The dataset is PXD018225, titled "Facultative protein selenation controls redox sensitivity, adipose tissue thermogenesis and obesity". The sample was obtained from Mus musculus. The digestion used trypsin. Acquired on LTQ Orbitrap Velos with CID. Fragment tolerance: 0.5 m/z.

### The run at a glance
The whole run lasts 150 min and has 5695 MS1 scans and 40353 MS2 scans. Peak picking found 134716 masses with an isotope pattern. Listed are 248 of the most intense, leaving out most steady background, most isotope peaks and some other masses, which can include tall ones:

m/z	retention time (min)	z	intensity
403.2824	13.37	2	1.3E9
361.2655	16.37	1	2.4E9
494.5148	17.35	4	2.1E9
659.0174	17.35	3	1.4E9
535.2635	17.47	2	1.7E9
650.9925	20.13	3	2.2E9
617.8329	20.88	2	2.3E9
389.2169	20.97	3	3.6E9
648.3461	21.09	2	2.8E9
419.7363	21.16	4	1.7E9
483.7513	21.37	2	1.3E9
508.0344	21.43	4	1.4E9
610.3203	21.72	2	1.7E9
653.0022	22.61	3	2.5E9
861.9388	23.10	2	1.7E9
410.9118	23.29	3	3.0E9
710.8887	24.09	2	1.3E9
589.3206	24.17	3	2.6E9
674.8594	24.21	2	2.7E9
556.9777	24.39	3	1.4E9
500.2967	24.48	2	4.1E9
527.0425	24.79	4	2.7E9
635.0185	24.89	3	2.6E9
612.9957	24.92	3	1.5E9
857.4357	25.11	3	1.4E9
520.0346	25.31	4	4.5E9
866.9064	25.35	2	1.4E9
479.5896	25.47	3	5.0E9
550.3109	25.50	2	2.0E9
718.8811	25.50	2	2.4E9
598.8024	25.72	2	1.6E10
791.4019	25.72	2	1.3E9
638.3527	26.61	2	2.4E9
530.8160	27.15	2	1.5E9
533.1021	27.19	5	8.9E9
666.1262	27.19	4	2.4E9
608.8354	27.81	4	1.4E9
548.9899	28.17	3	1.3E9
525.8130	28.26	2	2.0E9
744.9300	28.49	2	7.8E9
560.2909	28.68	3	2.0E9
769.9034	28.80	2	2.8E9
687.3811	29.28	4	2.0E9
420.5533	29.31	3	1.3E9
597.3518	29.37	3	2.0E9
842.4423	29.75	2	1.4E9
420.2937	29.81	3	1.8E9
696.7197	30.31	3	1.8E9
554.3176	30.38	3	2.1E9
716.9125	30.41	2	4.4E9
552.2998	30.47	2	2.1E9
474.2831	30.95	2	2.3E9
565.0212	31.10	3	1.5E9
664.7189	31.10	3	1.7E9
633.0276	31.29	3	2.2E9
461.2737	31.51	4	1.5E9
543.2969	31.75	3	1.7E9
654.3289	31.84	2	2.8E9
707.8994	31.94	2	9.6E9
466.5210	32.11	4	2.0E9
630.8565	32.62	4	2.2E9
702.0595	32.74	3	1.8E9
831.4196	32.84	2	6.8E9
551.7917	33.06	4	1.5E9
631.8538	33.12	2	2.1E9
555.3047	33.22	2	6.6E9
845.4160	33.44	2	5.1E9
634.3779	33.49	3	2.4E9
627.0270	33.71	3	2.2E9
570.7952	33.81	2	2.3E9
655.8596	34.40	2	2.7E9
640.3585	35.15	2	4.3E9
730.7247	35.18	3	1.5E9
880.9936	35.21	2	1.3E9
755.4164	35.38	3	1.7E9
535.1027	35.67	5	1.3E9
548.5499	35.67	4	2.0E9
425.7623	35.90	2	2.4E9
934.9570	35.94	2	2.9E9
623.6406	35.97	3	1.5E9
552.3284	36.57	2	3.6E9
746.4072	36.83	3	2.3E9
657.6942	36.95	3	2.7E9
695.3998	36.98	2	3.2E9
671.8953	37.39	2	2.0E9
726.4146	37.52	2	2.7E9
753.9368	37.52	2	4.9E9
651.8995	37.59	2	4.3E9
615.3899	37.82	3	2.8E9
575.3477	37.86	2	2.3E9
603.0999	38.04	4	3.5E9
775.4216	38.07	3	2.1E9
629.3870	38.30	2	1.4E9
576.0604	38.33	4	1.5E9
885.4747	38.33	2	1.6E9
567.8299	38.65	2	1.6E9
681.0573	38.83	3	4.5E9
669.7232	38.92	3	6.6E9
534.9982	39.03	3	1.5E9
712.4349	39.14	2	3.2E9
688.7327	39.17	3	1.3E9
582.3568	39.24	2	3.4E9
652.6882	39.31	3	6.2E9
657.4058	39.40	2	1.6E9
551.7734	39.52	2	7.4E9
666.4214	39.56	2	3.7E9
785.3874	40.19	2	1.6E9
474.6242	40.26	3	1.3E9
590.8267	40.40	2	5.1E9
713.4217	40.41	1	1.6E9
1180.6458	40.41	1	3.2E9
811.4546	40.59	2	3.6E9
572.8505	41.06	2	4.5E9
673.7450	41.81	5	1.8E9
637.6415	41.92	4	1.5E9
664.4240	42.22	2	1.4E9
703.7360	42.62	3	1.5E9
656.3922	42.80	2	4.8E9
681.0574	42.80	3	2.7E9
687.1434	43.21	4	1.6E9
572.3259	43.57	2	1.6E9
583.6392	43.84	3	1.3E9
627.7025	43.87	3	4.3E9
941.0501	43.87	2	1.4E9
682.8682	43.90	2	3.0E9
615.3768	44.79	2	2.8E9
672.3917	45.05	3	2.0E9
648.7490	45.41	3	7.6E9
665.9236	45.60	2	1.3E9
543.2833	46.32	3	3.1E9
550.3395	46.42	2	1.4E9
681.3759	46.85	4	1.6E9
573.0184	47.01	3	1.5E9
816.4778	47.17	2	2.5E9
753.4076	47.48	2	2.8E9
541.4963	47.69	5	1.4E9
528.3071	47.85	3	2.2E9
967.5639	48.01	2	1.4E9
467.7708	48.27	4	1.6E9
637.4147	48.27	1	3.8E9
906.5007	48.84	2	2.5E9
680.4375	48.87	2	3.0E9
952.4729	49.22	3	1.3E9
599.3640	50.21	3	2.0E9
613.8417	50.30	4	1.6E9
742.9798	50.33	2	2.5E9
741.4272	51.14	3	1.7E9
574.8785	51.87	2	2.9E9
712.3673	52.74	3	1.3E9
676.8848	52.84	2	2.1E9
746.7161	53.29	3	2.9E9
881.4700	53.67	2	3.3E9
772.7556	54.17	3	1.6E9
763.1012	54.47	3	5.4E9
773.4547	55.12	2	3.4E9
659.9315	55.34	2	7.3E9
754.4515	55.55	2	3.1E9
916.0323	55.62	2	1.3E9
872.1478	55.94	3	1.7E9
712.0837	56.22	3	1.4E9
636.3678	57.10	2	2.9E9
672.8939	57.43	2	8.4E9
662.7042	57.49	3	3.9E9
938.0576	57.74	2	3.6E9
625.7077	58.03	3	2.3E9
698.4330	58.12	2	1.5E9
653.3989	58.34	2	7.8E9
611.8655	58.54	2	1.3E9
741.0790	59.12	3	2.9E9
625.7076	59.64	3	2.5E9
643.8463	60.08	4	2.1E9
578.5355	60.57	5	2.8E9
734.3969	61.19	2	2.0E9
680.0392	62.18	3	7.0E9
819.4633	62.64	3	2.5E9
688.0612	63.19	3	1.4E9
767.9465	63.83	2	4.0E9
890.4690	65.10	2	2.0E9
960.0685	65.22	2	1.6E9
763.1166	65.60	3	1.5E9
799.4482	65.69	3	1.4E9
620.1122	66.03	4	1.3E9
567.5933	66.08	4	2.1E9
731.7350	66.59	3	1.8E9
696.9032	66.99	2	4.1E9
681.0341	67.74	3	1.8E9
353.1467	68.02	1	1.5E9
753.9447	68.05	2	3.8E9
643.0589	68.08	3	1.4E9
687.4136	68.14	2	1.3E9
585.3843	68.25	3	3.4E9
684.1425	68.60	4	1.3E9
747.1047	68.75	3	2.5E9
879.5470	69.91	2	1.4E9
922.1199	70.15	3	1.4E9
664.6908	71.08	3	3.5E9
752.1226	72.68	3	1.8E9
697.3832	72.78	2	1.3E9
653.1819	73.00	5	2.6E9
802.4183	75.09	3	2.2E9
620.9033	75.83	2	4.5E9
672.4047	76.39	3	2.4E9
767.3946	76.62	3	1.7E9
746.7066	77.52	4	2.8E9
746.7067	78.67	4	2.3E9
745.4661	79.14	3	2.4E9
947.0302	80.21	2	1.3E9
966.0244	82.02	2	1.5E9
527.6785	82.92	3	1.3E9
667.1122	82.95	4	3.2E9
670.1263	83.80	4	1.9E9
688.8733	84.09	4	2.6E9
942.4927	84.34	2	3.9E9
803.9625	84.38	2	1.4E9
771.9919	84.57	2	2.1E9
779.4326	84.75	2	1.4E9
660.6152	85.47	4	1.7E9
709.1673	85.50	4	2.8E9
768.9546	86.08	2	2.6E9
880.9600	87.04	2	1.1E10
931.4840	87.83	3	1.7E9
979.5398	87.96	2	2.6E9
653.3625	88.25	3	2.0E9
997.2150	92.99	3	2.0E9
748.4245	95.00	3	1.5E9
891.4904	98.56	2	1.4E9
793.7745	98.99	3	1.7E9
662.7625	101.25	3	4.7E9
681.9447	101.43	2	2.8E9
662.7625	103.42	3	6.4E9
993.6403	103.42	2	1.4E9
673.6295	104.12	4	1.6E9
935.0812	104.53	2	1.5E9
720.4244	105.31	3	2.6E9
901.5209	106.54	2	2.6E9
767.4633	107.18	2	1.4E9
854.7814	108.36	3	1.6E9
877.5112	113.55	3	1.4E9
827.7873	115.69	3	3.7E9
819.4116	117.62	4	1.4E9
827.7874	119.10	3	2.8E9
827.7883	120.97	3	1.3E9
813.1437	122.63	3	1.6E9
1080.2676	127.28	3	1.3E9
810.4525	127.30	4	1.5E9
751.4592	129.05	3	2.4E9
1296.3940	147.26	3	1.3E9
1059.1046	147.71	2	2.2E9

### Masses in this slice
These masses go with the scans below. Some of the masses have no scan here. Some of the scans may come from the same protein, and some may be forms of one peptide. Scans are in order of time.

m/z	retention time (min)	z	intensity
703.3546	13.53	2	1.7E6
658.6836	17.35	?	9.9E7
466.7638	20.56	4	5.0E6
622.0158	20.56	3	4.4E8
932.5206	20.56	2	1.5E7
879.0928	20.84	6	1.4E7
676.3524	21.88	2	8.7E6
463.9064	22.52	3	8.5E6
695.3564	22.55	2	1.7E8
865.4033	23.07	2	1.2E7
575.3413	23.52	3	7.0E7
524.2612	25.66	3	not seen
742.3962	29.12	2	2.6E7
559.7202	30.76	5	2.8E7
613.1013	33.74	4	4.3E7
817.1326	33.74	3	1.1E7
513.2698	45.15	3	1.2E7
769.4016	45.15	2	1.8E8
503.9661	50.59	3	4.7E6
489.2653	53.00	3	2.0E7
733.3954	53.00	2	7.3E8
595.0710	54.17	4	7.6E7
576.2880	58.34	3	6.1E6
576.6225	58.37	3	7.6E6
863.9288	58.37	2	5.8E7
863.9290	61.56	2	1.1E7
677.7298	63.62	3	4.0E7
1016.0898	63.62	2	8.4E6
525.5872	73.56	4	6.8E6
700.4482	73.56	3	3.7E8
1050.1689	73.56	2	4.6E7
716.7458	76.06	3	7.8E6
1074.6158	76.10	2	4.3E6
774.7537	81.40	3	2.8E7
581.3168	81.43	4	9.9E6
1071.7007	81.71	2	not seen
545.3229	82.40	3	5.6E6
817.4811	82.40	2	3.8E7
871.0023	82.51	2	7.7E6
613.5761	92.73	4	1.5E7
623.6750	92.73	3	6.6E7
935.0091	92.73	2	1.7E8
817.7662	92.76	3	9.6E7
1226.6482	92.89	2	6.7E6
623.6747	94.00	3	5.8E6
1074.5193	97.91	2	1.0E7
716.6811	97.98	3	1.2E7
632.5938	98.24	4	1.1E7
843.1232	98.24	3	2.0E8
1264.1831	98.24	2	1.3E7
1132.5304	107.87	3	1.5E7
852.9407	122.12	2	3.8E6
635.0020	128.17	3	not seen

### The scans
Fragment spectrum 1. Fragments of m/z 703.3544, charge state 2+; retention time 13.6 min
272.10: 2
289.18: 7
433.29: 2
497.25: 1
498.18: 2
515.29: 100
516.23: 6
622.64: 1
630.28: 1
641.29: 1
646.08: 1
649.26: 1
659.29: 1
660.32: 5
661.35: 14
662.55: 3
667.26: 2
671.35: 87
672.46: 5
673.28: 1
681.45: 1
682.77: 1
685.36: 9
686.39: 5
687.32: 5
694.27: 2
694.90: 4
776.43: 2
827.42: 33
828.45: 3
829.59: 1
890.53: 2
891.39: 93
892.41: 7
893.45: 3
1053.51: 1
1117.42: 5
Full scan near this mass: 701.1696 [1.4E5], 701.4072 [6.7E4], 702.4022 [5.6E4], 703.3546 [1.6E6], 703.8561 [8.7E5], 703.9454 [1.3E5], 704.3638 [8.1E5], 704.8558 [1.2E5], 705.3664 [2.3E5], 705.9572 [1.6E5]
Candidates:
#1 [+229.1629]-NM[+15.9949]TLADPENR 90%
Peaks accounted for:
y2 289.18
y4-NH3 498.18
y4 515.29
y4 13C 516.23
b4-H2O 687.32
prec-H2O++ 694.27
b5 776.43
b6 891.39
b6 13C 892.41
b8 1117.42

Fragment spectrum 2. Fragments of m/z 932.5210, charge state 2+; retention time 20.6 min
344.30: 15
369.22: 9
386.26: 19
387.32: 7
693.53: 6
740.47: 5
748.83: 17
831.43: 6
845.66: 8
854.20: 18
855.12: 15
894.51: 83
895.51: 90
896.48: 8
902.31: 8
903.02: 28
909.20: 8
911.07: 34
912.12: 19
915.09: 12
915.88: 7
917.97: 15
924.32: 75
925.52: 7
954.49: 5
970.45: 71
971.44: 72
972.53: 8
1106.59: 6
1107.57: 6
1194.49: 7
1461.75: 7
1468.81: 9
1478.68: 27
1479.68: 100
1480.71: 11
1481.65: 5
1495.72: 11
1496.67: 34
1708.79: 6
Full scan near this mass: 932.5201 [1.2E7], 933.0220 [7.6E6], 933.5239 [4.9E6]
Candidates:
#1 [+229.1629]-RPSTSPDVLQGQPPR 90%
Peaks accounted for:
y3 369.22
b1 386.26
b1 13C 387.32
b5-H2O 740.47
b12++ 748.83
b14++ 845.66
y8 894.51
prec-NH3++ 924.32
b7 970.45
y10 1106.59
y14-NH3 1461.75
y14 1478.68
b12 1495.72

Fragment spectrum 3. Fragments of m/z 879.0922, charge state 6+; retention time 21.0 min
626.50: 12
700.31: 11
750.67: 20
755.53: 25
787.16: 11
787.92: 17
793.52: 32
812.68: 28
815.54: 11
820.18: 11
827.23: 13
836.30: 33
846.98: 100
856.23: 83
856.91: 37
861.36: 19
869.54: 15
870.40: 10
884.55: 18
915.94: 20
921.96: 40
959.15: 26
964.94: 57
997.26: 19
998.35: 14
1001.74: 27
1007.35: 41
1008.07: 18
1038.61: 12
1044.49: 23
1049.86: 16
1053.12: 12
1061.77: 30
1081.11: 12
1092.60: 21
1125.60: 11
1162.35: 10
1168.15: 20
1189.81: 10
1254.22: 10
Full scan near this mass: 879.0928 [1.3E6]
Candidates:
#1 [+229.1629]-EC[+125.0477]LPPK[+229.1629]EENSGPEQQQQQEQQQQQQQQQEQHEQHSFRR picked at isotope +1 70%
Peaks accounted for:
b6++ 626.50
b3 700.31
b8++ 755.53
b9++ 812.68
y19+++ 836.30
b10++ 856.23
y13++ 869.54
b11++ 884.55
y21+++ 921.96
y22+++ 964.94
y23+++ 1007.35
b14++ or y16++ 1061.77
b15++ or y17++ 1125.60
y27+++ 1168.15
b16++ or y18++ 1189.81

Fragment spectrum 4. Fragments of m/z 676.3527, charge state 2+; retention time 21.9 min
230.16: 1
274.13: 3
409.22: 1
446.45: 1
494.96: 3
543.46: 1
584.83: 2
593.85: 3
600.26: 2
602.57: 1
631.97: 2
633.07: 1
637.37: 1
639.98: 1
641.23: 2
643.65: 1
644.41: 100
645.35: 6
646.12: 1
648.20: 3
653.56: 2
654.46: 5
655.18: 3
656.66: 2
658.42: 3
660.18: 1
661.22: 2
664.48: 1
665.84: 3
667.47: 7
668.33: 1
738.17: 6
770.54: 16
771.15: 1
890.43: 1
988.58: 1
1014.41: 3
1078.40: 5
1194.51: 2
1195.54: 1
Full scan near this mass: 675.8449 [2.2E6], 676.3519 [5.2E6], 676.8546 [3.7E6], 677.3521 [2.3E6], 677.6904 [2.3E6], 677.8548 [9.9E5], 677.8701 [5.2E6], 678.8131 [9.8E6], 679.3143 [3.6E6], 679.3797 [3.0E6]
Candidates:
#1 [+229.1629]-GMM[+15.9949]SPVTEVR 40%
#2 [+229.1629]-GM[+15.9949]MSPVTEVR 15%
Peaks accounted for (first sequence):
y2 274.13
prec-H2O++ 667.47
y7-NH3 770.54
b8 1078.40

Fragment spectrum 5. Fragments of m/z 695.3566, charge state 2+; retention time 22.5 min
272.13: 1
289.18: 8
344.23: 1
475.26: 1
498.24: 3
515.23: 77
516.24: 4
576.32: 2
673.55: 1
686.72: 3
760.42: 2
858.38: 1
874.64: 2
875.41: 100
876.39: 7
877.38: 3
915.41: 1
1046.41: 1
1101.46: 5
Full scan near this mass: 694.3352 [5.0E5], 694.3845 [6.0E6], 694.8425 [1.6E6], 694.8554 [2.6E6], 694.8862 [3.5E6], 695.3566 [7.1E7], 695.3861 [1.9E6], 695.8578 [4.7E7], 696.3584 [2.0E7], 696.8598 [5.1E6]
Against scan 1, the neutral mass is about 16.00 Da lighter. Shared peaks include scan 1's y2 and y4. Shifted by that mass: scan 1's b5 to 760.42, b6 to 875.41, b8 to 1101.46.
Candidates:
#1 [+229.1629]-NMTLADPENR 99%
Peaks accounted for:
y2-NH3 272.13
y2 289.18
b1 344.23
b2 475.26
y4-NH3 498.24
y4 515.23
y4 13C 516.24
b3 576.32
b5 760.42
b6-NH3 858.38
b6 875.41
b6 13C 876.39
y8 915.41
b8 1101.46

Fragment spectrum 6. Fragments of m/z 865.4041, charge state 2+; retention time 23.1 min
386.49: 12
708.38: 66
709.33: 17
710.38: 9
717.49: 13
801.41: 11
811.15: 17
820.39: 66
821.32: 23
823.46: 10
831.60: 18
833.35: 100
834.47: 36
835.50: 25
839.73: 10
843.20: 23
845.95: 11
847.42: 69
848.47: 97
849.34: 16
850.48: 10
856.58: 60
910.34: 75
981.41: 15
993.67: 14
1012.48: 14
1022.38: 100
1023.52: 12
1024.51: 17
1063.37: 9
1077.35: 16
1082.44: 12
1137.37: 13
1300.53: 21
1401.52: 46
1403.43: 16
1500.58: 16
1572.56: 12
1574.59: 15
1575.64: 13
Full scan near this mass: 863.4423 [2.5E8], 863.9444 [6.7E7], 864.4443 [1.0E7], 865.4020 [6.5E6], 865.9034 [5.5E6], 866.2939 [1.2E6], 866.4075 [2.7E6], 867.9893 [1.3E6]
Candidates:
#1 [+229.1629]-VTYDSDATSSAC[+125.0477]R 99%
Peaks accounted for:
b4 708.38
b4 13C 709.33
y7 820.39
y7 13C 821.32
prec-H2O++ 856.58
b6 910.34
b7 981.41
y9 1022.38
y9 13C 1023.52
b8 1082.44
y10 1137.37
y11 1300.53
y12 1401.52

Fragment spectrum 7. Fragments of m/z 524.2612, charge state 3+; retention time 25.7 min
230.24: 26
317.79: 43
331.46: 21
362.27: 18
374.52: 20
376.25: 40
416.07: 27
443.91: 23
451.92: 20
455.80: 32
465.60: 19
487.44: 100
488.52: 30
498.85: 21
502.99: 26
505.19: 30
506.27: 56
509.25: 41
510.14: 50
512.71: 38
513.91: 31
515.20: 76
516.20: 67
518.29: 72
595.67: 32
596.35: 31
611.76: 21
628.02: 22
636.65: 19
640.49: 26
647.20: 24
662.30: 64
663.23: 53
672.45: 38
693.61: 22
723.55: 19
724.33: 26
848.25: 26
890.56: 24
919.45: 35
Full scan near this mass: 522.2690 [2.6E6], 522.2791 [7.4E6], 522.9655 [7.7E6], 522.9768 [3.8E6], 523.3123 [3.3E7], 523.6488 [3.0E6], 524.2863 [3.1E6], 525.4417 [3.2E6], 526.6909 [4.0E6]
Candidates:
#1 [+229.1629]-VHSVAWSC[+125.0477]DGR 95%
Peaks accounted for:
y5++ 331.46
b5++ 362.27
b7++ 498.85
y8++ 510.14
prec-H2O+++ 518.29
y5 662.30
b5 723.55
y6 848.25
y7 919.45

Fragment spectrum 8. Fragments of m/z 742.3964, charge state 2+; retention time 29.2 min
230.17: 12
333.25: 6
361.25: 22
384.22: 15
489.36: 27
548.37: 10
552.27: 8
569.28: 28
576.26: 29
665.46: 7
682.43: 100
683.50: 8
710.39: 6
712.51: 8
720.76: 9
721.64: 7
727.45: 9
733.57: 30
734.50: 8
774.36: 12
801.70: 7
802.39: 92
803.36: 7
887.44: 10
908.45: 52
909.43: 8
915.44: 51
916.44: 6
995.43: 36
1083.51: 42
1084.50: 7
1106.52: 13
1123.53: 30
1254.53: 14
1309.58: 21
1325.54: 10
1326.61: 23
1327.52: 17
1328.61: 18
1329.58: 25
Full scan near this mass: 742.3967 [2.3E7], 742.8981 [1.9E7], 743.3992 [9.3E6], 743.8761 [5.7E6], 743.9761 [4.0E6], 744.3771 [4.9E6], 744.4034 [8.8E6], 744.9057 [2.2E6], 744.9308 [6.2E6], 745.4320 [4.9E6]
Candidates:
#1 [+229.1629]-MQSPELPAPER 99%
Peaks accounted for:
a1 333.25
b1 361.25
y3-NH3 384.22
b2 or y9-H2O++ 489.36
a3 548.37
y5-NH3 552.27
y5 569.28
b3 576.26
y6-NH3 665.46
y6 682.43
y6 13C 683.50
prec-H2O++ 733.57
a5 774.36
b5 802.39
b5 13C 803.36
a6 887.44
y8 908.45
y8 13C 909.43
b6 915.44
b6 13C 916.44
y9 995.43
b8 1083.51
b8 13C 1084.50
y10-NH3 1106.52
y10 1123.53
b10 1309.58

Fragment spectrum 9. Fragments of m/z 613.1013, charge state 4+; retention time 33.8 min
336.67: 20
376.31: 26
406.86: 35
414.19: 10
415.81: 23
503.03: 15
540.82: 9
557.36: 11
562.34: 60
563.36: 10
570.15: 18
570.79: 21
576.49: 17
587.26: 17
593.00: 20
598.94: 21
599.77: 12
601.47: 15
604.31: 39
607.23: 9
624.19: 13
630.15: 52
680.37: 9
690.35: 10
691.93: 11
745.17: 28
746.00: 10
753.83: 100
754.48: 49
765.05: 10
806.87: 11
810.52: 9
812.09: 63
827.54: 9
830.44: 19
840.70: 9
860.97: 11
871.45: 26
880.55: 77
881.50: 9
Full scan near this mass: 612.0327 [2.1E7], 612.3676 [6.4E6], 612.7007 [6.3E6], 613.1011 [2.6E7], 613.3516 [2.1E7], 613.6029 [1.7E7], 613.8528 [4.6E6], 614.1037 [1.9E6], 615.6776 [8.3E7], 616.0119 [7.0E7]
Candidates:
#1 [+229.1629]-NVGTQTLPTRPLDHQWK[+229.1629] 99%
Peaks accounted for:
y1 376.31
y11+++ 540.82
y2 562.34
y2 13C 563.36
b4 601.47
b15+++ 630.15
y3 690.35
y10++ 753.83
y11++ or y4-NH3 810.52
b13++ 812.09
y4 827.54
b6 830.44
y12++ 860.97
b14++ 880.55

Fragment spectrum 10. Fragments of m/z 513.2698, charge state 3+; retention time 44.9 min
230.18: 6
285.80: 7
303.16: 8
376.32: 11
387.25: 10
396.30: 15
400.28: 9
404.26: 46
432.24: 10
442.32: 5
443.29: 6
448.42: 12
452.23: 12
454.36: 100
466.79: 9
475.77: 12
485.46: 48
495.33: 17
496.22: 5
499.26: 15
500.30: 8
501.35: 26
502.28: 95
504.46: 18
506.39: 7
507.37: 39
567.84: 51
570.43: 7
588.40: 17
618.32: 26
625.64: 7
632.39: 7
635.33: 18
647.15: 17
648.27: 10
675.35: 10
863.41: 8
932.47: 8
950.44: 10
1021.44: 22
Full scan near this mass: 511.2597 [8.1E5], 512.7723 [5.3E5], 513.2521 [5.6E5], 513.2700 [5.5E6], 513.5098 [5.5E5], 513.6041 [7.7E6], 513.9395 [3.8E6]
Candidates:
#1 [+229.1629]-YLEC[+125.0477]SALTQR 99%
Peaks accounted for:
y5-H2O++ 285.80
y2 303.16
y3-NH3 387.25
y3 404.26
b4++ 432.24
y7-H2O++ 443.29
y7++ 452.23
b5-H2O++ 466.79
b5++ 475.77
y4-H2O 499.26
b6-H2O++ 502.28
b2 506.39
prec-H2O+++ 507.37
b7++ 567.84
y5 588.40
b8++ 618.32
b3 635.33
y6 675.35
b4 863.41
b5-H2O 932.47
b5 950.44
b6 1021.44

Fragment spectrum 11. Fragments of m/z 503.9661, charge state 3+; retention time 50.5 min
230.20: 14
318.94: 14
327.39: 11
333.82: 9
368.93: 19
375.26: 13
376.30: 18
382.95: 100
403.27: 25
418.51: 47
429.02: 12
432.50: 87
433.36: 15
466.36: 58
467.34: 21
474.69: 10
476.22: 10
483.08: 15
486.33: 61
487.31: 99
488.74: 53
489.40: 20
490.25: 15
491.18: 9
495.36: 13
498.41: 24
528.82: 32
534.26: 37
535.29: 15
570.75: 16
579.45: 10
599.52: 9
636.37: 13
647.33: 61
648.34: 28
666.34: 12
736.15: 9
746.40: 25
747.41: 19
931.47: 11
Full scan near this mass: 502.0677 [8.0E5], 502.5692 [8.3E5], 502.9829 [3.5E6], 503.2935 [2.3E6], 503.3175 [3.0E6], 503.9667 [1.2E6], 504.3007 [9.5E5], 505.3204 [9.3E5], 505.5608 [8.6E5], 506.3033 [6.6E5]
Candidates:
#1 [+229.1629]-VHIGQVIMS[+27.9949]IR 85%
Peaks accounted for:
b4++ 318.94
b5++ 382.95
y3 403.27
b6++ 432.50
y8++ or b2 466.36
b7++ 488.74
y4 534.26
y4 13C 535.29
b3 579.45
b4 636.37
y5 647.33
y5 13C 648.34
y6 746.40
y8 931.47

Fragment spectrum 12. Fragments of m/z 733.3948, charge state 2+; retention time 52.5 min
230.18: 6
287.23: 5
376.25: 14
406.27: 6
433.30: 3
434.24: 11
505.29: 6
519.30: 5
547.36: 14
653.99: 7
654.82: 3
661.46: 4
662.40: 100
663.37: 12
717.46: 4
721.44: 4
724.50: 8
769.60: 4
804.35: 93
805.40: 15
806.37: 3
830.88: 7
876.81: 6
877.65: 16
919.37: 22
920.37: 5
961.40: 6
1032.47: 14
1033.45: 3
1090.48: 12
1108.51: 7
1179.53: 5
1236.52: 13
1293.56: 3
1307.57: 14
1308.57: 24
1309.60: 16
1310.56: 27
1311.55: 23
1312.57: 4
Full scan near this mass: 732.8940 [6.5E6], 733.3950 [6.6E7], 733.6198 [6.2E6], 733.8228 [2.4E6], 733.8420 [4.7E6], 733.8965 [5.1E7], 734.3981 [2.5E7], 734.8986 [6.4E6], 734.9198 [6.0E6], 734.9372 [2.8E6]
Candidates:
#1 [+229.1629]-GFLDAC[+125.0477]EK[+229.1629] 99%
Peaks accounted for:
b1 287.23
y1 376.25
a2 406.27
b2 434.24
y2 505.29
a3 519.30
b3 547.36
b4 662.40
b4 13C 663.37
prec-H2O++ 724.50
y4 804.35
y4 13C 805.40
y5 919.37
y5 13C 920.37
b6 961.40
y6 1032.47
y6 13C 1033.45
b7 1090.48
y7 1179.53

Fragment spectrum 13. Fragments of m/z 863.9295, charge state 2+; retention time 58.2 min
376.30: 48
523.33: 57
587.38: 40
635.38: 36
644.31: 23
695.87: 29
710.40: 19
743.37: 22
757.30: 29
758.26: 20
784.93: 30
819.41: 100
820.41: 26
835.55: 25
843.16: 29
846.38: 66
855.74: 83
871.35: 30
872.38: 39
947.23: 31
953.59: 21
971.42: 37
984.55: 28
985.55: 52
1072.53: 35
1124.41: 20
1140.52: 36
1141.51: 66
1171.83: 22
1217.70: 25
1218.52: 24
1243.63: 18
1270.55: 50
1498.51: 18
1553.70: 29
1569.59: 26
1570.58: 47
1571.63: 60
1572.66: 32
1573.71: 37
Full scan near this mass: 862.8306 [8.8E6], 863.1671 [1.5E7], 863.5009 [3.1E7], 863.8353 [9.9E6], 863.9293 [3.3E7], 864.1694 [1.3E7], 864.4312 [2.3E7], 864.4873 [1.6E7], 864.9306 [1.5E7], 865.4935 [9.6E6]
Candidates:
#1 [+229.1629]-C[+125.0477]EGINISGNFYR 99%
Peaks accounted for:
b2 587.38
y11++ 635.38
b3 644.31
y6 743.37
b4 757.30
prec-NH3++ 855.74
b5 871.35
b6 984.55
y10 1140.52

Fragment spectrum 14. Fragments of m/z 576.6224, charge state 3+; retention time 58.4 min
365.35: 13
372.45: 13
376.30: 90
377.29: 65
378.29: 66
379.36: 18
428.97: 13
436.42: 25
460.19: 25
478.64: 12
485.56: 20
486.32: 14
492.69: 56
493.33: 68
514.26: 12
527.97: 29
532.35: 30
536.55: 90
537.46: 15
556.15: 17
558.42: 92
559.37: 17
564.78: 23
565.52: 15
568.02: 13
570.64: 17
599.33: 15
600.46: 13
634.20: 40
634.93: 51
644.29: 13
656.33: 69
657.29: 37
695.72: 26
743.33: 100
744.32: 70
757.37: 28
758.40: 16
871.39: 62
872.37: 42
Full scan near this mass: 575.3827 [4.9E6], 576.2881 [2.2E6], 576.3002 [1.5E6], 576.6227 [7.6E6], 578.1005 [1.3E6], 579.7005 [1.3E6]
Candidates:
#1 [+229.1629]-C[+125.0477]EGINISGNFYR picked at isotope +1 99%
Peaks accounted for:
y6++ 372.45
y7++ 428.97
b6++ 492.69
b7++ 536.55
b8++ 564.78
y4 599.33
b3 644.29
y5 656.33
y5 13C 657.29
y6 743.33
b4 757.37
b4 13C 758.40
b5 871.39
b5 13C 872.37

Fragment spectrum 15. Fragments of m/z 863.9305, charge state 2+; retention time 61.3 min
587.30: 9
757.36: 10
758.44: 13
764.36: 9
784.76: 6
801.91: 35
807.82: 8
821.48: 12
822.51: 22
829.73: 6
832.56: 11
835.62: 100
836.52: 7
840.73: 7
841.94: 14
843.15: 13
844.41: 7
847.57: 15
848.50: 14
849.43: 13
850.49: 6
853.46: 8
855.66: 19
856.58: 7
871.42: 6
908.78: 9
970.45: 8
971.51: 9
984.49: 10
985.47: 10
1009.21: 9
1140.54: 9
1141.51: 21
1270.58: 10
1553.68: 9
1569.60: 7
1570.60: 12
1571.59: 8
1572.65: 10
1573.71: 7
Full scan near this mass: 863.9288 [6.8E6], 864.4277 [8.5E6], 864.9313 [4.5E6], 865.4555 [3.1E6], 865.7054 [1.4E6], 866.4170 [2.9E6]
Same precursor as scan 13, but 3 min later. The peaks in common include scan 13's b2, b4, b5, b6 and y10.
Candidates:
#1 [+229.1629]-C[+125.0477]EGINISGNFYR 90%
Peaks accounted for:
b2 587.30
b4 757.36
b5-H2O 853.46
b5 871.42
y8 970.45
b6 984.49
y10 1140.54

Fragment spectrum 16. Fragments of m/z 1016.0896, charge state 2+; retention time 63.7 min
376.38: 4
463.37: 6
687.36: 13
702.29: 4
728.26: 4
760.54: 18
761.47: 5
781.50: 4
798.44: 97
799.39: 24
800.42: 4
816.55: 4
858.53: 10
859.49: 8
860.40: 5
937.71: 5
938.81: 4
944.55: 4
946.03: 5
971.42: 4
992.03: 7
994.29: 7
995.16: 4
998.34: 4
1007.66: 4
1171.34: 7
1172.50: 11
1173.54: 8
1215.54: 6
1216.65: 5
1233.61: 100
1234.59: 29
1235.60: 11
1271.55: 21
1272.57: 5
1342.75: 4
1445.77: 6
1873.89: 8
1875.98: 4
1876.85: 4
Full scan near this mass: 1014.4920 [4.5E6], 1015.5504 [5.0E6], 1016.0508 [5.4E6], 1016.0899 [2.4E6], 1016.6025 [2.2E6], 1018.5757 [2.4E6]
Candidates:
#1 [+229.1629]-SLRPDPNFDALISK[+229.1629] 99%
Peaks accounted for:
y1 376.38
y2 463.37
y5 760.54
y5 13C 761.47
b5-NH3 781.50
b5 798.44
b5 13C 799.39
y9-H2O 1215.54
y9 1233.61
y9 13C 1234.59
b9 1271.55
b9 13C 1272.57
b10 1342.75
y11 1445.77

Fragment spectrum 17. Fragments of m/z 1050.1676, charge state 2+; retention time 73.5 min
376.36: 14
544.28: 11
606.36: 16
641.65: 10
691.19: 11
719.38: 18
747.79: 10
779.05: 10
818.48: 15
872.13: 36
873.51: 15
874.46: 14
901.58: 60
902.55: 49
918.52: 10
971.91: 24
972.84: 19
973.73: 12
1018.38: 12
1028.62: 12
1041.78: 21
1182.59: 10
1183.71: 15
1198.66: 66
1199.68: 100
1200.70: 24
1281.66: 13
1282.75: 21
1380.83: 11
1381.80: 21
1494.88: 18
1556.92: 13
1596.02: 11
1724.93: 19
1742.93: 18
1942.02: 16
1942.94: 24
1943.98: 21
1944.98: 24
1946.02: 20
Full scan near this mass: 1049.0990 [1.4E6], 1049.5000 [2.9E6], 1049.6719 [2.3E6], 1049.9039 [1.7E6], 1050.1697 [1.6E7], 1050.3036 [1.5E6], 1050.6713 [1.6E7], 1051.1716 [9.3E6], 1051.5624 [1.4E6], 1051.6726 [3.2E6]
Candidates:
#1 [+229.1629]-QWK[+229.1629]PALVVLTEK[+229.1629] 99%
Peaks accounted for:
y1 376.36
b2 544.28
y3 606.36
b7++ 641.65
b8++ 691.19
y4 719.38
y5 818.48
a3 873.51
b3 901.58
b6 1182.59
y9 1198.66
b7 1281.66
b8 1380.83

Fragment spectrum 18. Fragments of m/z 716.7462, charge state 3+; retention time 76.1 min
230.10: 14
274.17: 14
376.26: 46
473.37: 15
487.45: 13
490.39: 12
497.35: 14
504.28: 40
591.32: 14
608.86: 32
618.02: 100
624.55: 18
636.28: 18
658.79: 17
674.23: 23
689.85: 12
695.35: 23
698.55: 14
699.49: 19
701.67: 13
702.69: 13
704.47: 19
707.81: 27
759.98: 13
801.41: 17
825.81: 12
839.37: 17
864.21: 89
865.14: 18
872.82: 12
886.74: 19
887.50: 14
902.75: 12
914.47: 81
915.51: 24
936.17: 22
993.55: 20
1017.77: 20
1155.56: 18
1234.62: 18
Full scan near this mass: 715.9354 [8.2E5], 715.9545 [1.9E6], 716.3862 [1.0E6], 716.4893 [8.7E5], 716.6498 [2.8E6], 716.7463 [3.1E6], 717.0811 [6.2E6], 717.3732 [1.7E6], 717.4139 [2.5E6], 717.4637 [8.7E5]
Candidates:
#1 [+229.1629]-QVQSEIPGSPIFLM[+15.9949]K[+229.1629] 90%
Peaks accounted for:
y1 376.26
b7-H2O++ or y6++ 497.35
y9-H2O++ 608.86
y9++ 618.02
y3 636.28
y10++ or b11-H2O++ 674.23
b5 801.41
b6 914.47
b6 13C 915.51
y6 993.55
b9 1155.56
y9 1234.62

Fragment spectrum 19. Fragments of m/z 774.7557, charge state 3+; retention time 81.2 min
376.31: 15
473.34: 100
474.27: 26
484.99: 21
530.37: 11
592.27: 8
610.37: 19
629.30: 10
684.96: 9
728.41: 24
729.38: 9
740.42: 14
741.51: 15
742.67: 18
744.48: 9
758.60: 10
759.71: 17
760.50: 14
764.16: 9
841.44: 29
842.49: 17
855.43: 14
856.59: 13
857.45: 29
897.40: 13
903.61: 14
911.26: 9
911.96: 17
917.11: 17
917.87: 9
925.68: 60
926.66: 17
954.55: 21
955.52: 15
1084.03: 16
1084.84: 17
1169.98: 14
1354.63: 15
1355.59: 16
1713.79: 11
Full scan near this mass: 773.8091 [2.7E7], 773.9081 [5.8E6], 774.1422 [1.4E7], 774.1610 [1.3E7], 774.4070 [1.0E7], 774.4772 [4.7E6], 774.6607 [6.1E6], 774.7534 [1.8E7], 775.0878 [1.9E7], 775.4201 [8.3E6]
Candidates:
#1 [+229.1629]-NADVVLLC[+125.0477]GDLNMHPK[+229.1629] 99%
Peaks accounted for:
y1 376.31
y2 473.34
y2 13C 474.27
y6++ 484.99
b3 530.37
y3 610.37
b4 629.30
y9++ 684.96
b5 728.41
b5 13C 729.38
y4 or y10++ 741.51
b6 841.44
b6 13C 842.49
y5 855.43
y13++ 897.40
b14++ 925.68
b7 or y14++ 954.55
b10 1354.63
b10 13C 1355.59

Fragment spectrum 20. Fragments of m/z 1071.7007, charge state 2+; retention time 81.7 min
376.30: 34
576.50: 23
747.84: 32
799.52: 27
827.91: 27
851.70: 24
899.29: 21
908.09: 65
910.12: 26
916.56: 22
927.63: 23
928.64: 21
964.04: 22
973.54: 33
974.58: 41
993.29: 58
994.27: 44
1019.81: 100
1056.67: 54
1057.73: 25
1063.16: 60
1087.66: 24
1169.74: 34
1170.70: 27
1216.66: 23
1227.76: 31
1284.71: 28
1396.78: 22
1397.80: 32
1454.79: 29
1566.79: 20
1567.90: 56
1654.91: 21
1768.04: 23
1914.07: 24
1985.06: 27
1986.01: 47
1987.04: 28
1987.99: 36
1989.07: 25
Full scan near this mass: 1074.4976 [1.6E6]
Candidates:
#1 [+229.1629]-VLK[+229.1629]QELGGLGISIK[+229.1629] 99%
Peaks accounted for:
y1 376.30
y3 576.50
b3 799.52
y7 916.56
b4 927.63
y8 973.54
b5 1056.67
b5 13C 1057.73
prec-H2O++ 1063.16
b6 1169.74
b6 13C 1170.70
b9 1396.78

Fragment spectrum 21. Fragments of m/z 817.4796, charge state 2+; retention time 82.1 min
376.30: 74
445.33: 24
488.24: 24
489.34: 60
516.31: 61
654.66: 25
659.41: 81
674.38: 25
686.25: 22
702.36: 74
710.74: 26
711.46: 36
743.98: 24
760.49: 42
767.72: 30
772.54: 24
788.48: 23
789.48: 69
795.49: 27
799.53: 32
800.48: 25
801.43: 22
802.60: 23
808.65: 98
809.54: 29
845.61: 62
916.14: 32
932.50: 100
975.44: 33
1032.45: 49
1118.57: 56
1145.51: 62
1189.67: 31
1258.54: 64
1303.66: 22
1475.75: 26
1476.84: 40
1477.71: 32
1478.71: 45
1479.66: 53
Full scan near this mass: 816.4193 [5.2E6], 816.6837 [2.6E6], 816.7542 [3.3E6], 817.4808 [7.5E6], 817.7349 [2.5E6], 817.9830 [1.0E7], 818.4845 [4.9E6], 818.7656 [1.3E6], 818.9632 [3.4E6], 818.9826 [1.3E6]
Candidates:
#1 [+229.1629]-TNAWSWGILK[+229.1629] 99%
Peaks accounted for:
y1 376.30
b2 445.33
a3 488.24
y2 489.34
b3 516.31
y4 659.41
a4 674.38
b4 702.36
b5 789.48
prec-H2O++ 808.65
y5 845.61
y6 932.50
b6 975.44
b7 1032.45
y7 1118.57
b8 1145.51
y8 1189.67
b9 1258.54
y9 1303.66

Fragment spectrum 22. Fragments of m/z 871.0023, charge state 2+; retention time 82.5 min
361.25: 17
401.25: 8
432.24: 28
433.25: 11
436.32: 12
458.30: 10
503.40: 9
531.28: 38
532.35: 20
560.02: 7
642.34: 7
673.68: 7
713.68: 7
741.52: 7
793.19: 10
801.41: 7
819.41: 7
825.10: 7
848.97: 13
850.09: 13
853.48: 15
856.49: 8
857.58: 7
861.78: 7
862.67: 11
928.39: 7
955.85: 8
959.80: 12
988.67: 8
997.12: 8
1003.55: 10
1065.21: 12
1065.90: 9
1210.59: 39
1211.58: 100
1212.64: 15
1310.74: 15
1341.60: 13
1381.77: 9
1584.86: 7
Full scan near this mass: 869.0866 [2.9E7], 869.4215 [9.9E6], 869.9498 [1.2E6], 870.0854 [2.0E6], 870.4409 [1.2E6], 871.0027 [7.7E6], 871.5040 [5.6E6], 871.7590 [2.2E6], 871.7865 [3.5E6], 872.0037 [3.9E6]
Candidates:
#1 [+229.1629]-MAVPISVSNPDLLR 90%
Peaks accounted for:
b1 361.25
y3 401.25
b2 432.24
b2 13C 433.25
a3 503.40
b3 531.28
b5 741.52
y11 1210.59

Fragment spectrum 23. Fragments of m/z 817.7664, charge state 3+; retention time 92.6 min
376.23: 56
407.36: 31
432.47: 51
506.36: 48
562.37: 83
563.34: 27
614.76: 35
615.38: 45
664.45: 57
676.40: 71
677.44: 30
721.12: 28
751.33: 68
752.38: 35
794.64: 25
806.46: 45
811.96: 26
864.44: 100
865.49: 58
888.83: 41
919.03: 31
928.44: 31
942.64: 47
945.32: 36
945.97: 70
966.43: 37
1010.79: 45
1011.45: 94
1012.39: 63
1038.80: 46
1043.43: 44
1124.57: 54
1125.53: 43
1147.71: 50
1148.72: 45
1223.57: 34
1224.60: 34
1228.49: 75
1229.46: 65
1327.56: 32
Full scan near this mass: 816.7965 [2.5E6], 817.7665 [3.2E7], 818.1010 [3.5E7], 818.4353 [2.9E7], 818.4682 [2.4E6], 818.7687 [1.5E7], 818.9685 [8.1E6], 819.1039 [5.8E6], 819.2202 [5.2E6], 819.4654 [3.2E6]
Candidates:
#1 [+229.1629]-SDTAFLFLVGQDDHNWK[+229.1629] 99%
Peaks accounted for:
y1 376.23
y4++ 407.36
y2 562.37
y2 13C 563.34
y8++ 614.76
y9++ 664.45
y3 676.40
y3 13C 677.44
y10++ 721.12
b5 751.33
b5 13C 752.38
y11++ 794.64
prec-H2O+++ 811.96
b6 864.44
b6 13C 865.49
b14++ 888.83
y5 928.44
b15++ 945.32
y15++ 1010.79
b7 1011.45
b7 13C 1012.39
b16++ 1038.80
y6 1043.43
b8 1124.57
b8 13C 1125.53
b9 1223.57
y8 1228.49
y8 13C 1229.46
y9 1327.56

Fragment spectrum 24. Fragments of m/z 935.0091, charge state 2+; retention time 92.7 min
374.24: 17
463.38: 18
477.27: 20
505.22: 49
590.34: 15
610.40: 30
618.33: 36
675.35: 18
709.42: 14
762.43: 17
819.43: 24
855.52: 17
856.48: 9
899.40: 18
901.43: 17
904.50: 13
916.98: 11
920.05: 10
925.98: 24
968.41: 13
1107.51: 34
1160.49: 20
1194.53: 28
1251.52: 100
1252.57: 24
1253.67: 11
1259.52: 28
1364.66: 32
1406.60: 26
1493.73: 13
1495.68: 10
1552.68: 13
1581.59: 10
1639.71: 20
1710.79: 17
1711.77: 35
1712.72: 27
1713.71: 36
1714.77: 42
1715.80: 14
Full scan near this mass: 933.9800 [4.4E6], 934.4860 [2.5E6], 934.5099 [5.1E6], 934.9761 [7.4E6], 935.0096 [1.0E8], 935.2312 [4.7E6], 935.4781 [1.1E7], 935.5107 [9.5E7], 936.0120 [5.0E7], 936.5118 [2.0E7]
Candidates:
#1 [+229.1629]-SGMIGSGLC[+125.0477]VFSK[+229.1629] 99%
Peaks accounted for:
b2 374.24
y2 463.38
a3 477.27
b3 505.22
a4 590.34
y3 610.40
b4 618.33
b5 675.35
y4 709.42
b6 762.43
b7 819.43
a8 904.50
prec-H2O++ 925.98
y7 1107.51
b9 1160.49
y8 1194.53
y9 1251.52
y9 13C 1252.57
b10 1259.52
y10 1364.66
b11 1406.60
b12 1493.73
y11 1495.68
y12 1552.68

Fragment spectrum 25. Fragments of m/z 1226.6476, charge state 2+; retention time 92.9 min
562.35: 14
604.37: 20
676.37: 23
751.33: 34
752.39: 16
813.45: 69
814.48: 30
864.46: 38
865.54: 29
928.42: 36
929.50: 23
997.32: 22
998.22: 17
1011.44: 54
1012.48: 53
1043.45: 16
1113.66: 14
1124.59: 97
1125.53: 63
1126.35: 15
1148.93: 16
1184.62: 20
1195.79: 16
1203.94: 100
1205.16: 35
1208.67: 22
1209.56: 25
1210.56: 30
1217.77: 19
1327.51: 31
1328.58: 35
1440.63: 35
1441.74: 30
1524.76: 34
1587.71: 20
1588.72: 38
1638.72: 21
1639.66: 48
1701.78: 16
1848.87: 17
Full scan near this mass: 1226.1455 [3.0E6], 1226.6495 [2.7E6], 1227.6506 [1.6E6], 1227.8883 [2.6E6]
Candidates:
#1 [+229.1629]-SDTAFLFLVGQDDHNWK[+229.1629] picked at isotope +1 85%
#2 [+229.1629]-SDTAFLFLVGQ[+0.9840]DDHNWK[+229.1629] 15%
Peaks accounted for (first sequence):
y2 562.35
b4 604.37
y3 676.37
b5 751.33
b5 13C 752.39
y4 813.45
y4 13C 814.48
b6 864.46
y5 928.42
y5 13C 929.50
b7 1011.44
y6 1043.45
b8 1124.59
b8 13C 1125.53
y9 1327.51
y10 1440.63
y10 13C 1441.74
y11 1587.71
b13 1638.72

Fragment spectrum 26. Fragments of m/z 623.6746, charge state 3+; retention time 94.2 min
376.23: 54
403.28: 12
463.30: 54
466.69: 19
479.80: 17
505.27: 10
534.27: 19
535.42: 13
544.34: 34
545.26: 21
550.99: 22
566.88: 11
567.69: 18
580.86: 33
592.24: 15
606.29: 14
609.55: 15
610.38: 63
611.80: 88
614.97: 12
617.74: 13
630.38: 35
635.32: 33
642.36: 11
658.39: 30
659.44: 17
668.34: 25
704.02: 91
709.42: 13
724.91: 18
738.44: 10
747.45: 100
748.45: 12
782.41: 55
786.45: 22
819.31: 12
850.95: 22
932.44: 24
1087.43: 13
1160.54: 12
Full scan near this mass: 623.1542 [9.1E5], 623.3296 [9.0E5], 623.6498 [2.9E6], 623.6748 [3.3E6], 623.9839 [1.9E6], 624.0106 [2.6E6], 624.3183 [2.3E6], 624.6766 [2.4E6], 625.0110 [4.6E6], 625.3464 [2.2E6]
Same neutral mass as scan 24, at another charge, but 2 min later. Shared peaks include that scan's b3, b7, b9, y2, y3 and y4.
Candidates:
#1 [+229.1629]-SGMIGSGLC[+125.0477]VFSK[+229.1629] 99%
Peaks accounted for:
y1 376.23
y2 463.30
b8++ 466.69
b3 505.27
b9++ 580.86
y3-H2O 592.24
y3 610.38
b10++ 630.38
b11++ 704.02
y4 709.42
b12-H2O++ 738.44
b12++ 747.45
b7 819.31
b8 932.44
b9 1160.54

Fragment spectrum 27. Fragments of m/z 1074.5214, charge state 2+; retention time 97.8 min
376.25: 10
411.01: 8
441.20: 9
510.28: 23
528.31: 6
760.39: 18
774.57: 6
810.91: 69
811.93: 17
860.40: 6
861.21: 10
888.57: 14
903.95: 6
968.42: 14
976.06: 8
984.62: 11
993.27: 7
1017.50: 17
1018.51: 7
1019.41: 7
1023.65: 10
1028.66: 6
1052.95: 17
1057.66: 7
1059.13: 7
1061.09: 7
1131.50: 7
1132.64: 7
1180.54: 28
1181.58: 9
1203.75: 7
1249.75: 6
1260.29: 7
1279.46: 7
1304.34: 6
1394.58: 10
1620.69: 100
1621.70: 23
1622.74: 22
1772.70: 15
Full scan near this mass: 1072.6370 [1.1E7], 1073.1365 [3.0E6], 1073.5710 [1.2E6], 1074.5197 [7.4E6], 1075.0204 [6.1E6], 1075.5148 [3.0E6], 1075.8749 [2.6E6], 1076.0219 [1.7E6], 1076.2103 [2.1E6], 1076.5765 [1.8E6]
Candidates:
#1 C[+125.0477]ISVPEDVYEQGC[+125.0477]VK[+229.1629] 99%
Peaks accounted for:
y1 376.25
b3-H2O 411.01
b4-H2O 510.28
b4 528.31
y4 760.39
y11++ 810.91
y12++ 860.40
y5 888.57
y13++ 903.95
b8 968.42
y6 1017.50
y6 13C 1018.51
b9 1131.50
y7 1180.54
y7 13C 1181.58
y9 1394.58
y11 1620.69
y11 13C 1621.70
b14 1772.70

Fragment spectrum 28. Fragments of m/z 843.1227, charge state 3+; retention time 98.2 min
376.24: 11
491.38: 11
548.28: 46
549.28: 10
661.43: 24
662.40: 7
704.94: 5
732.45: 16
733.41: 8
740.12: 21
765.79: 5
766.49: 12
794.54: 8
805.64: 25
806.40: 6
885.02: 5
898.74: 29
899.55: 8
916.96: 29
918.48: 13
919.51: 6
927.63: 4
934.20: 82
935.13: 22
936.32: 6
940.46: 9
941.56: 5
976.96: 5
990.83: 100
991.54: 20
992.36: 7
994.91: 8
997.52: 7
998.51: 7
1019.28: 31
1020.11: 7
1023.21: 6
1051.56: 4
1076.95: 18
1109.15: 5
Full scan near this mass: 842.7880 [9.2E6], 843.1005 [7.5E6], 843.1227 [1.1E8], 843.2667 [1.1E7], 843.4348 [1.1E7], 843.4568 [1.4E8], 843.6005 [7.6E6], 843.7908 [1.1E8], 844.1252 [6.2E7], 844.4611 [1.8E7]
Candidates:
#1 [+229.1629]-HEIAFLGPPSEAMWALGDK[+229.1629] 99%
Peaks accounted for:
y1 376.24
y2 491.38
y3 548.28
y3 13C 549.28
y4 661.43
y5 732.45
y5 13C 733.41
b12++ 740.12
y12++ 765.79
y13++ 794.54
b13++ 805.64
b14++ 898.74
y6 918.48
y6 13C 919.51
b15++ 934.20
b6 940.46
b6 13C 941.56
b16++ 990.83
b7 997.52
b17++ 1019.28
b18++ 1076.95

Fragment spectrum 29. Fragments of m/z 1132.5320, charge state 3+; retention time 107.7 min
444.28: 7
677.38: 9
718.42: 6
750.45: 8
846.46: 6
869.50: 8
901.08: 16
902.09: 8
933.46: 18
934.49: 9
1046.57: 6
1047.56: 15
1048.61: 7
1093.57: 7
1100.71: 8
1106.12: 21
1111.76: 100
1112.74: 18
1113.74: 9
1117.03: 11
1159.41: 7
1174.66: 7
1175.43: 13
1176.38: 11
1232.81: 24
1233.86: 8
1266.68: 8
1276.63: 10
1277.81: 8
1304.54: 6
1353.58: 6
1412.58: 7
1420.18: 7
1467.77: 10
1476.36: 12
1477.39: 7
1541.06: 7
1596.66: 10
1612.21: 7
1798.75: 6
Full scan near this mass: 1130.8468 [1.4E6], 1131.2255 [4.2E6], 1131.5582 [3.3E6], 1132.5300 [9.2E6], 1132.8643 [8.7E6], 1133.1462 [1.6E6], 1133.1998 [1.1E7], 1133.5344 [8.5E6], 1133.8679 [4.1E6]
Candidates:
#1 [+229.1629]-VDEFPLC[+125.0477]GHM[+15.9949]VSDEYEQLSSEALEAAR 90%
Peaks accounted for:
b2 444.28
b10++ 750.45
y8 846.46
b13++ 901.08
y9 933.46
y9 13C 934.49
y10 1046.57
b16++ 1111.76
y11 1174.66
b17++ 1175.43
b19-H2O++ 1266.68
y24++ 1412.58
y25-H2O++ 1467.77

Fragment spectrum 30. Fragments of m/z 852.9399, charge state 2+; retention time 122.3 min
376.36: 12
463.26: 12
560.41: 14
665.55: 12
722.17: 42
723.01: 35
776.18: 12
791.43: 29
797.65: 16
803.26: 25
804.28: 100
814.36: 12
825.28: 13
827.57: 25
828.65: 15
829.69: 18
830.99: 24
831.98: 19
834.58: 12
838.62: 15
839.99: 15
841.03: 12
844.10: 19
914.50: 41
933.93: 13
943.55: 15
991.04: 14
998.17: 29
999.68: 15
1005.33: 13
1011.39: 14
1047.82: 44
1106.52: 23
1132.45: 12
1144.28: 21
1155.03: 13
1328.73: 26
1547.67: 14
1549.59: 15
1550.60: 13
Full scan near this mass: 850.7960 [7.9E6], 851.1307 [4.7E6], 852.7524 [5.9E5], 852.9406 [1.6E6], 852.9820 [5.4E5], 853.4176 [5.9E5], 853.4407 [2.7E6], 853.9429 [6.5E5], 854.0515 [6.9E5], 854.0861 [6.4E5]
Candidates:
#1 [+229.1629]-FC[+125.0477]ADC[+125.0477]IITALR 90%
Peaks accounted for:
b4 791.43
prec-H2O++ 844.10
y7 914.50
b6 1132.45
y10 1328.73

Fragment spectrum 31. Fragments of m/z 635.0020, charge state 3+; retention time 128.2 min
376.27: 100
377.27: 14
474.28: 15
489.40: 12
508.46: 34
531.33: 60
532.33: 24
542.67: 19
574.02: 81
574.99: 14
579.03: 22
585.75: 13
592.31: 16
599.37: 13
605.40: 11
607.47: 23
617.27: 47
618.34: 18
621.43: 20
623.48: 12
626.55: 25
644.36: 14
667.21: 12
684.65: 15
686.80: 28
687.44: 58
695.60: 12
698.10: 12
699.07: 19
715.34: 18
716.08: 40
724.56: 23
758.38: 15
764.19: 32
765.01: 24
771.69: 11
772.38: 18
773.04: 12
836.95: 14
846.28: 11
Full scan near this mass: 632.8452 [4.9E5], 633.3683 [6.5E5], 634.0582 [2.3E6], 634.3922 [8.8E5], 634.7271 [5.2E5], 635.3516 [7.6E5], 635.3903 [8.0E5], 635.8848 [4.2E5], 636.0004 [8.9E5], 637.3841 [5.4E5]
Candidates:
#1 [+229.1629]-NAC[+125.0477]QMLMILGLEGR 80%
Peaks accounted for:
y4 474.28
b6++ 508.46
y5 531.33
y5 13C 532.33
b7++ 574.02
y6 644.36
b9++ 686.80
b10++ 715.34

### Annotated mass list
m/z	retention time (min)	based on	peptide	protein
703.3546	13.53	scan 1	[+229.1629]-NM[+15.9949]TLADPENR	Sntb1
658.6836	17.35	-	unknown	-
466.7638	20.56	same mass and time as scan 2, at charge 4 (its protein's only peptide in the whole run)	[+229.1629]-RPSTSPDVLQGQPPR	Ube2j1 (rests on one peptide)
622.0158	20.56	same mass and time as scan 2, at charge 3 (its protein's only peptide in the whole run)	[+229.1629]-RPSTSPDVLQGQPPR	Ube2j1 (rests on one peptide)
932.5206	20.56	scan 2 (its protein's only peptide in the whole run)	[+229.1629]-RPSTSPDVLQGQPPR	Ube2j1 (rests on one peptide)
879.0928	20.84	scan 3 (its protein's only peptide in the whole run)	[+229.1629]-EC[+125.0477]LPPK[+229.1629]EENSGPEQQQQQEQQQQQQQQQEQHEQHSFRR picked at isotope +1 (uncertain)	Slc43a3, if the peptide is right (rests on one peptide)
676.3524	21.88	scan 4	[+229.1629]-GMM[+15.9949]SPVTEVR (only a guess)	Ecpas, if the peptide is right
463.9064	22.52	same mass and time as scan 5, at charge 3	[+229.1629]-NMTLADPENR	Sntb1
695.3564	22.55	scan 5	[+229.1629]-NMTLADPENR	Sntb1
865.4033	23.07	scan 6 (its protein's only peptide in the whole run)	[+229.1629]-VTYDSDATSSAC[+125.0477]R	Leprot (rests on one peptide)
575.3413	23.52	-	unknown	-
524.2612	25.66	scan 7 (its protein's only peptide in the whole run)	[+229.1629]-VHSVAWSC[+125.0477]DGR	Thoc3 (rests on one peptide)
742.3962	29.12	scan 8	[+229.1629]-MQSPELPAPER	Scrib
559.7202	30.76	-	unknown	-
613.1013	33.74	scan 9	[+229.1629]-NVGTQTLPTRPLDHQWK[+229.1629]	Cdc42bpg
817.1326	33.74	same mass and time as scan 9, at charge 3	[+229.1629]-NVGTQTLPTRPLDHQWK[+229.1629]	Cdc42bpg
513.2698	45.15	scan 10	[+229.1629]-YLEC[+125.0477]SALTQR	Rac1 (or a close relative)
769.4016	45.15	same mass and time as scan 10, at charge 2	[+229.1629]-YLEC[+125.0477]SALTQR	Rac1 (or a close relative)
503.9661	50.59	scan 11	[+229.1629]-VHIGQVIMS[+27.9949]IR	Rpl10 (or a close relative)
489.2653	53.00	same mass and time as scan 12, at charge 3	[+229.1629]-GFLDAC[+125.0477]EK[+229.1629]	Gfm1
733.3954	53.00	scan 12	[+229.1629]-GFLDAC[+125.0477]EK[+229.1629]	Gfm1
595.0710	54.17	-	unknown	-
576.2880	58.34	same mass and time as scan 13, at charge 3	[+229.1629]-C[+125.0477]EGINISGNFYR	Rpl13a
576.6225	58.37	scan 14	[+229.1629]-C[+125.0477]EGINISGNFYR picked at isotope +1	Rpl13a
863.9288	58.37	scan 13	[+229.1629]-C[+125.0477]EGINISGNFYR	Rpl13a
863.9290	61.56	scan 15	[+229.1629]-C[+125.0477]EGINISGNFYR	Rpl13a
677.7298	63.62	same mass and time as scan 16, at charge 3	[+229.1629]-SLRPDPNFDALISK[+229.1629]	Rnf2 (or a close relative)
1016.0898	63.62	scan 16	[+229.1629]-SLRPDPNFDALISK[+229.1629]	Rnf2 (or a close relative)
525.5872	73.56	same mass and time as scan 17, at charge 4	[+229.1629]-QWK[+229.1629]PALVVLTEK[+229.1629]	Sntb1
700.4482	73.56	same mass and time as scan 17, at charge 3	[+229.1629]-QWK[+229.1629]PALVVLTEK[+229.1629]	Sntb1
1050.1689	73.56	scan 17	[+229.1629]-QWK[+229.1629]PALVVLTEK[+229.1629]	Sntb1
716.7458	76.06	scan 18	[+229.1629]-QVQSEIPGSPIFLM[+15.9949]K[+229.1629]	Acacb
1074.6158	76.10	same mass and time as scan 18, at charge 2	[+229.1629]-QVQSEIPGSPIFLM[+15.9949]K[+229.1629]	Acacb
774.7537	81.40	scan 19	[+229.1629]-NADVVLLC[+125.0477]GDLNMHPK[+229.1629]	Smpd2
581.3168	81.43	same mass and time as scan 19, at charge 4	[+229.1629]-NADVVLLC[+125.0477]GDLNMHPK[+229.1629]	Smpd2
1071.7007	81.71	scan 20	[+229.1629]-VLK[+229.1629]QELGGLGISIK[+229.1629]	Sntb1
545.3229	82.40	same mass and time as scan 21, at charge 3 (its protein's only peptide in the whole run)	[+229.1629]-TNAWSWGILK[+229.1629]	Fyb1 (rests on one peptide)
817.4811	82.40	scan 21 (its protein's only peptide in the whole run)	[+229.1629]-TNAWSWGILK[+229.1629]	Fyb1 (rests on one peptide)
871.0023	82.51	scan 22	[+229.1629]-MAVPISVSNPDLLR	Acacb
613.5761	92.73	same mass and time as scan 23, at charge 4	[+229.1629]-SDTAFLFLVGQDDHNWK[+229.1629]	Predicted gene, 49366 (A0A1Y7VML8) (or a close relative)
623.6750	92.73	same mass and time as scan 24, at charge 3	[+229.1629]-SGMIGSGLC[+125.0477]VFSK[+229.1629]	Smpd2
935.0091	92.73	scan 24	[+229.1629]-SGMIGSGLC[+125.0477]VFSK[+229.1629]	Smpd2
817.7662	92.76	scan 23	[+229.1629]-SDTAFLFLVGQDDHNWK[+229.1629]	Predicted gene, 49366 (A0A1Y7VML8) (or a close relative)
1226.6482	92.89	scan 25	[+229.1629]-SDTAFLFLVGQDDHNWK[+229.1629] picked at isotope +1	Predicted gene, 49366 (A0A1Y7VML8) (or a close relative)
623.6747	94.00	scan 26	[+229.1629]-SGMIGSGLC[+125.0477]VFSK[+229.1629]	Smpd2
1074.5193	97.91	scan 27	C[+125.0477]ISVPEDVYEQGC[+125.0477]VK[+229.1629]	Acacb
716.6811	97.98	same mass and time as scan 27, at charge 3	C[+125.0477]ISVPEDVYEQGC[+125.0477]VK[+229.1629]	Acacb
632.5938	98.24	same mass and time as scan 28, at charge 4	[+229.1629]-HEIAFLGPPSEAMWALGDK[+229.1629]	Acacb
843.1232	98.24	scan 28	[+229.1629]-HEIAFLGPPSEAMWALGDK[+229.1629]	Acacb
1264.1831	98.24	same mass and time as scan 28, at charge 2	[+229.1629]-HEIAFLGPPSEAMWALGDK[+229.1629]	Acacb
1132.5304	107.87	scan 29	[+229.1629]-VDEFPLC[+125.0477]GHM[+15.9949]VSDEYEQLSSEALEAAR	Rpl10 (or a close relative)
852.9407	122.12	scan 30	[+229.1629]-FC[+125.0477]ADC[+125.0477]IITALR	Rnf2
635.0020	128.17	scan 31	[+229.1629]-NAC[+125.0477]QMLMILGLEGR (uncertain)	Cul3, if the peptide is right

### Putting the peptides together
- Scans 1, 5, 17 and 20: 3 peptides of Beta-1-syntrophin (Sntb1, Q99L88). These scans cover residues 114-127, 253-262 and 339-350 of its 537 residues.
- Scans 11 and 29: 2 peptides of Large ribosomal subunit protein uL16 (Rpl10, Q6ZWV3). These scans cover residues 43-69 and 129-139 of its 214 residues. Each could also come from a close relative.
- Scans 16 and 30: 2 peptides of E3 ubiquitin-protein ligase RING2 (Rnf2, Q9CQJ4). These scans cover residues 71-81 and 99-112 of its 336 residues. 1 of the peptides could also come from a close relative.
- Scans 18, 22, 27 and 28: 4 peptides of Acetyl-CoA carboxylase 2 (Acacb, E9Q4Z2). These scans cover residues 357-375, 411-425, 469-483 and 1325-1338 of its 2448 residues.
- Scans 19, 24 and 26: 2 peptides of Sphingomyelin phosphodiesterase 2 (Smpd2, O70572). These scans cover residues 75-87 and 169-184 of its 419 residues.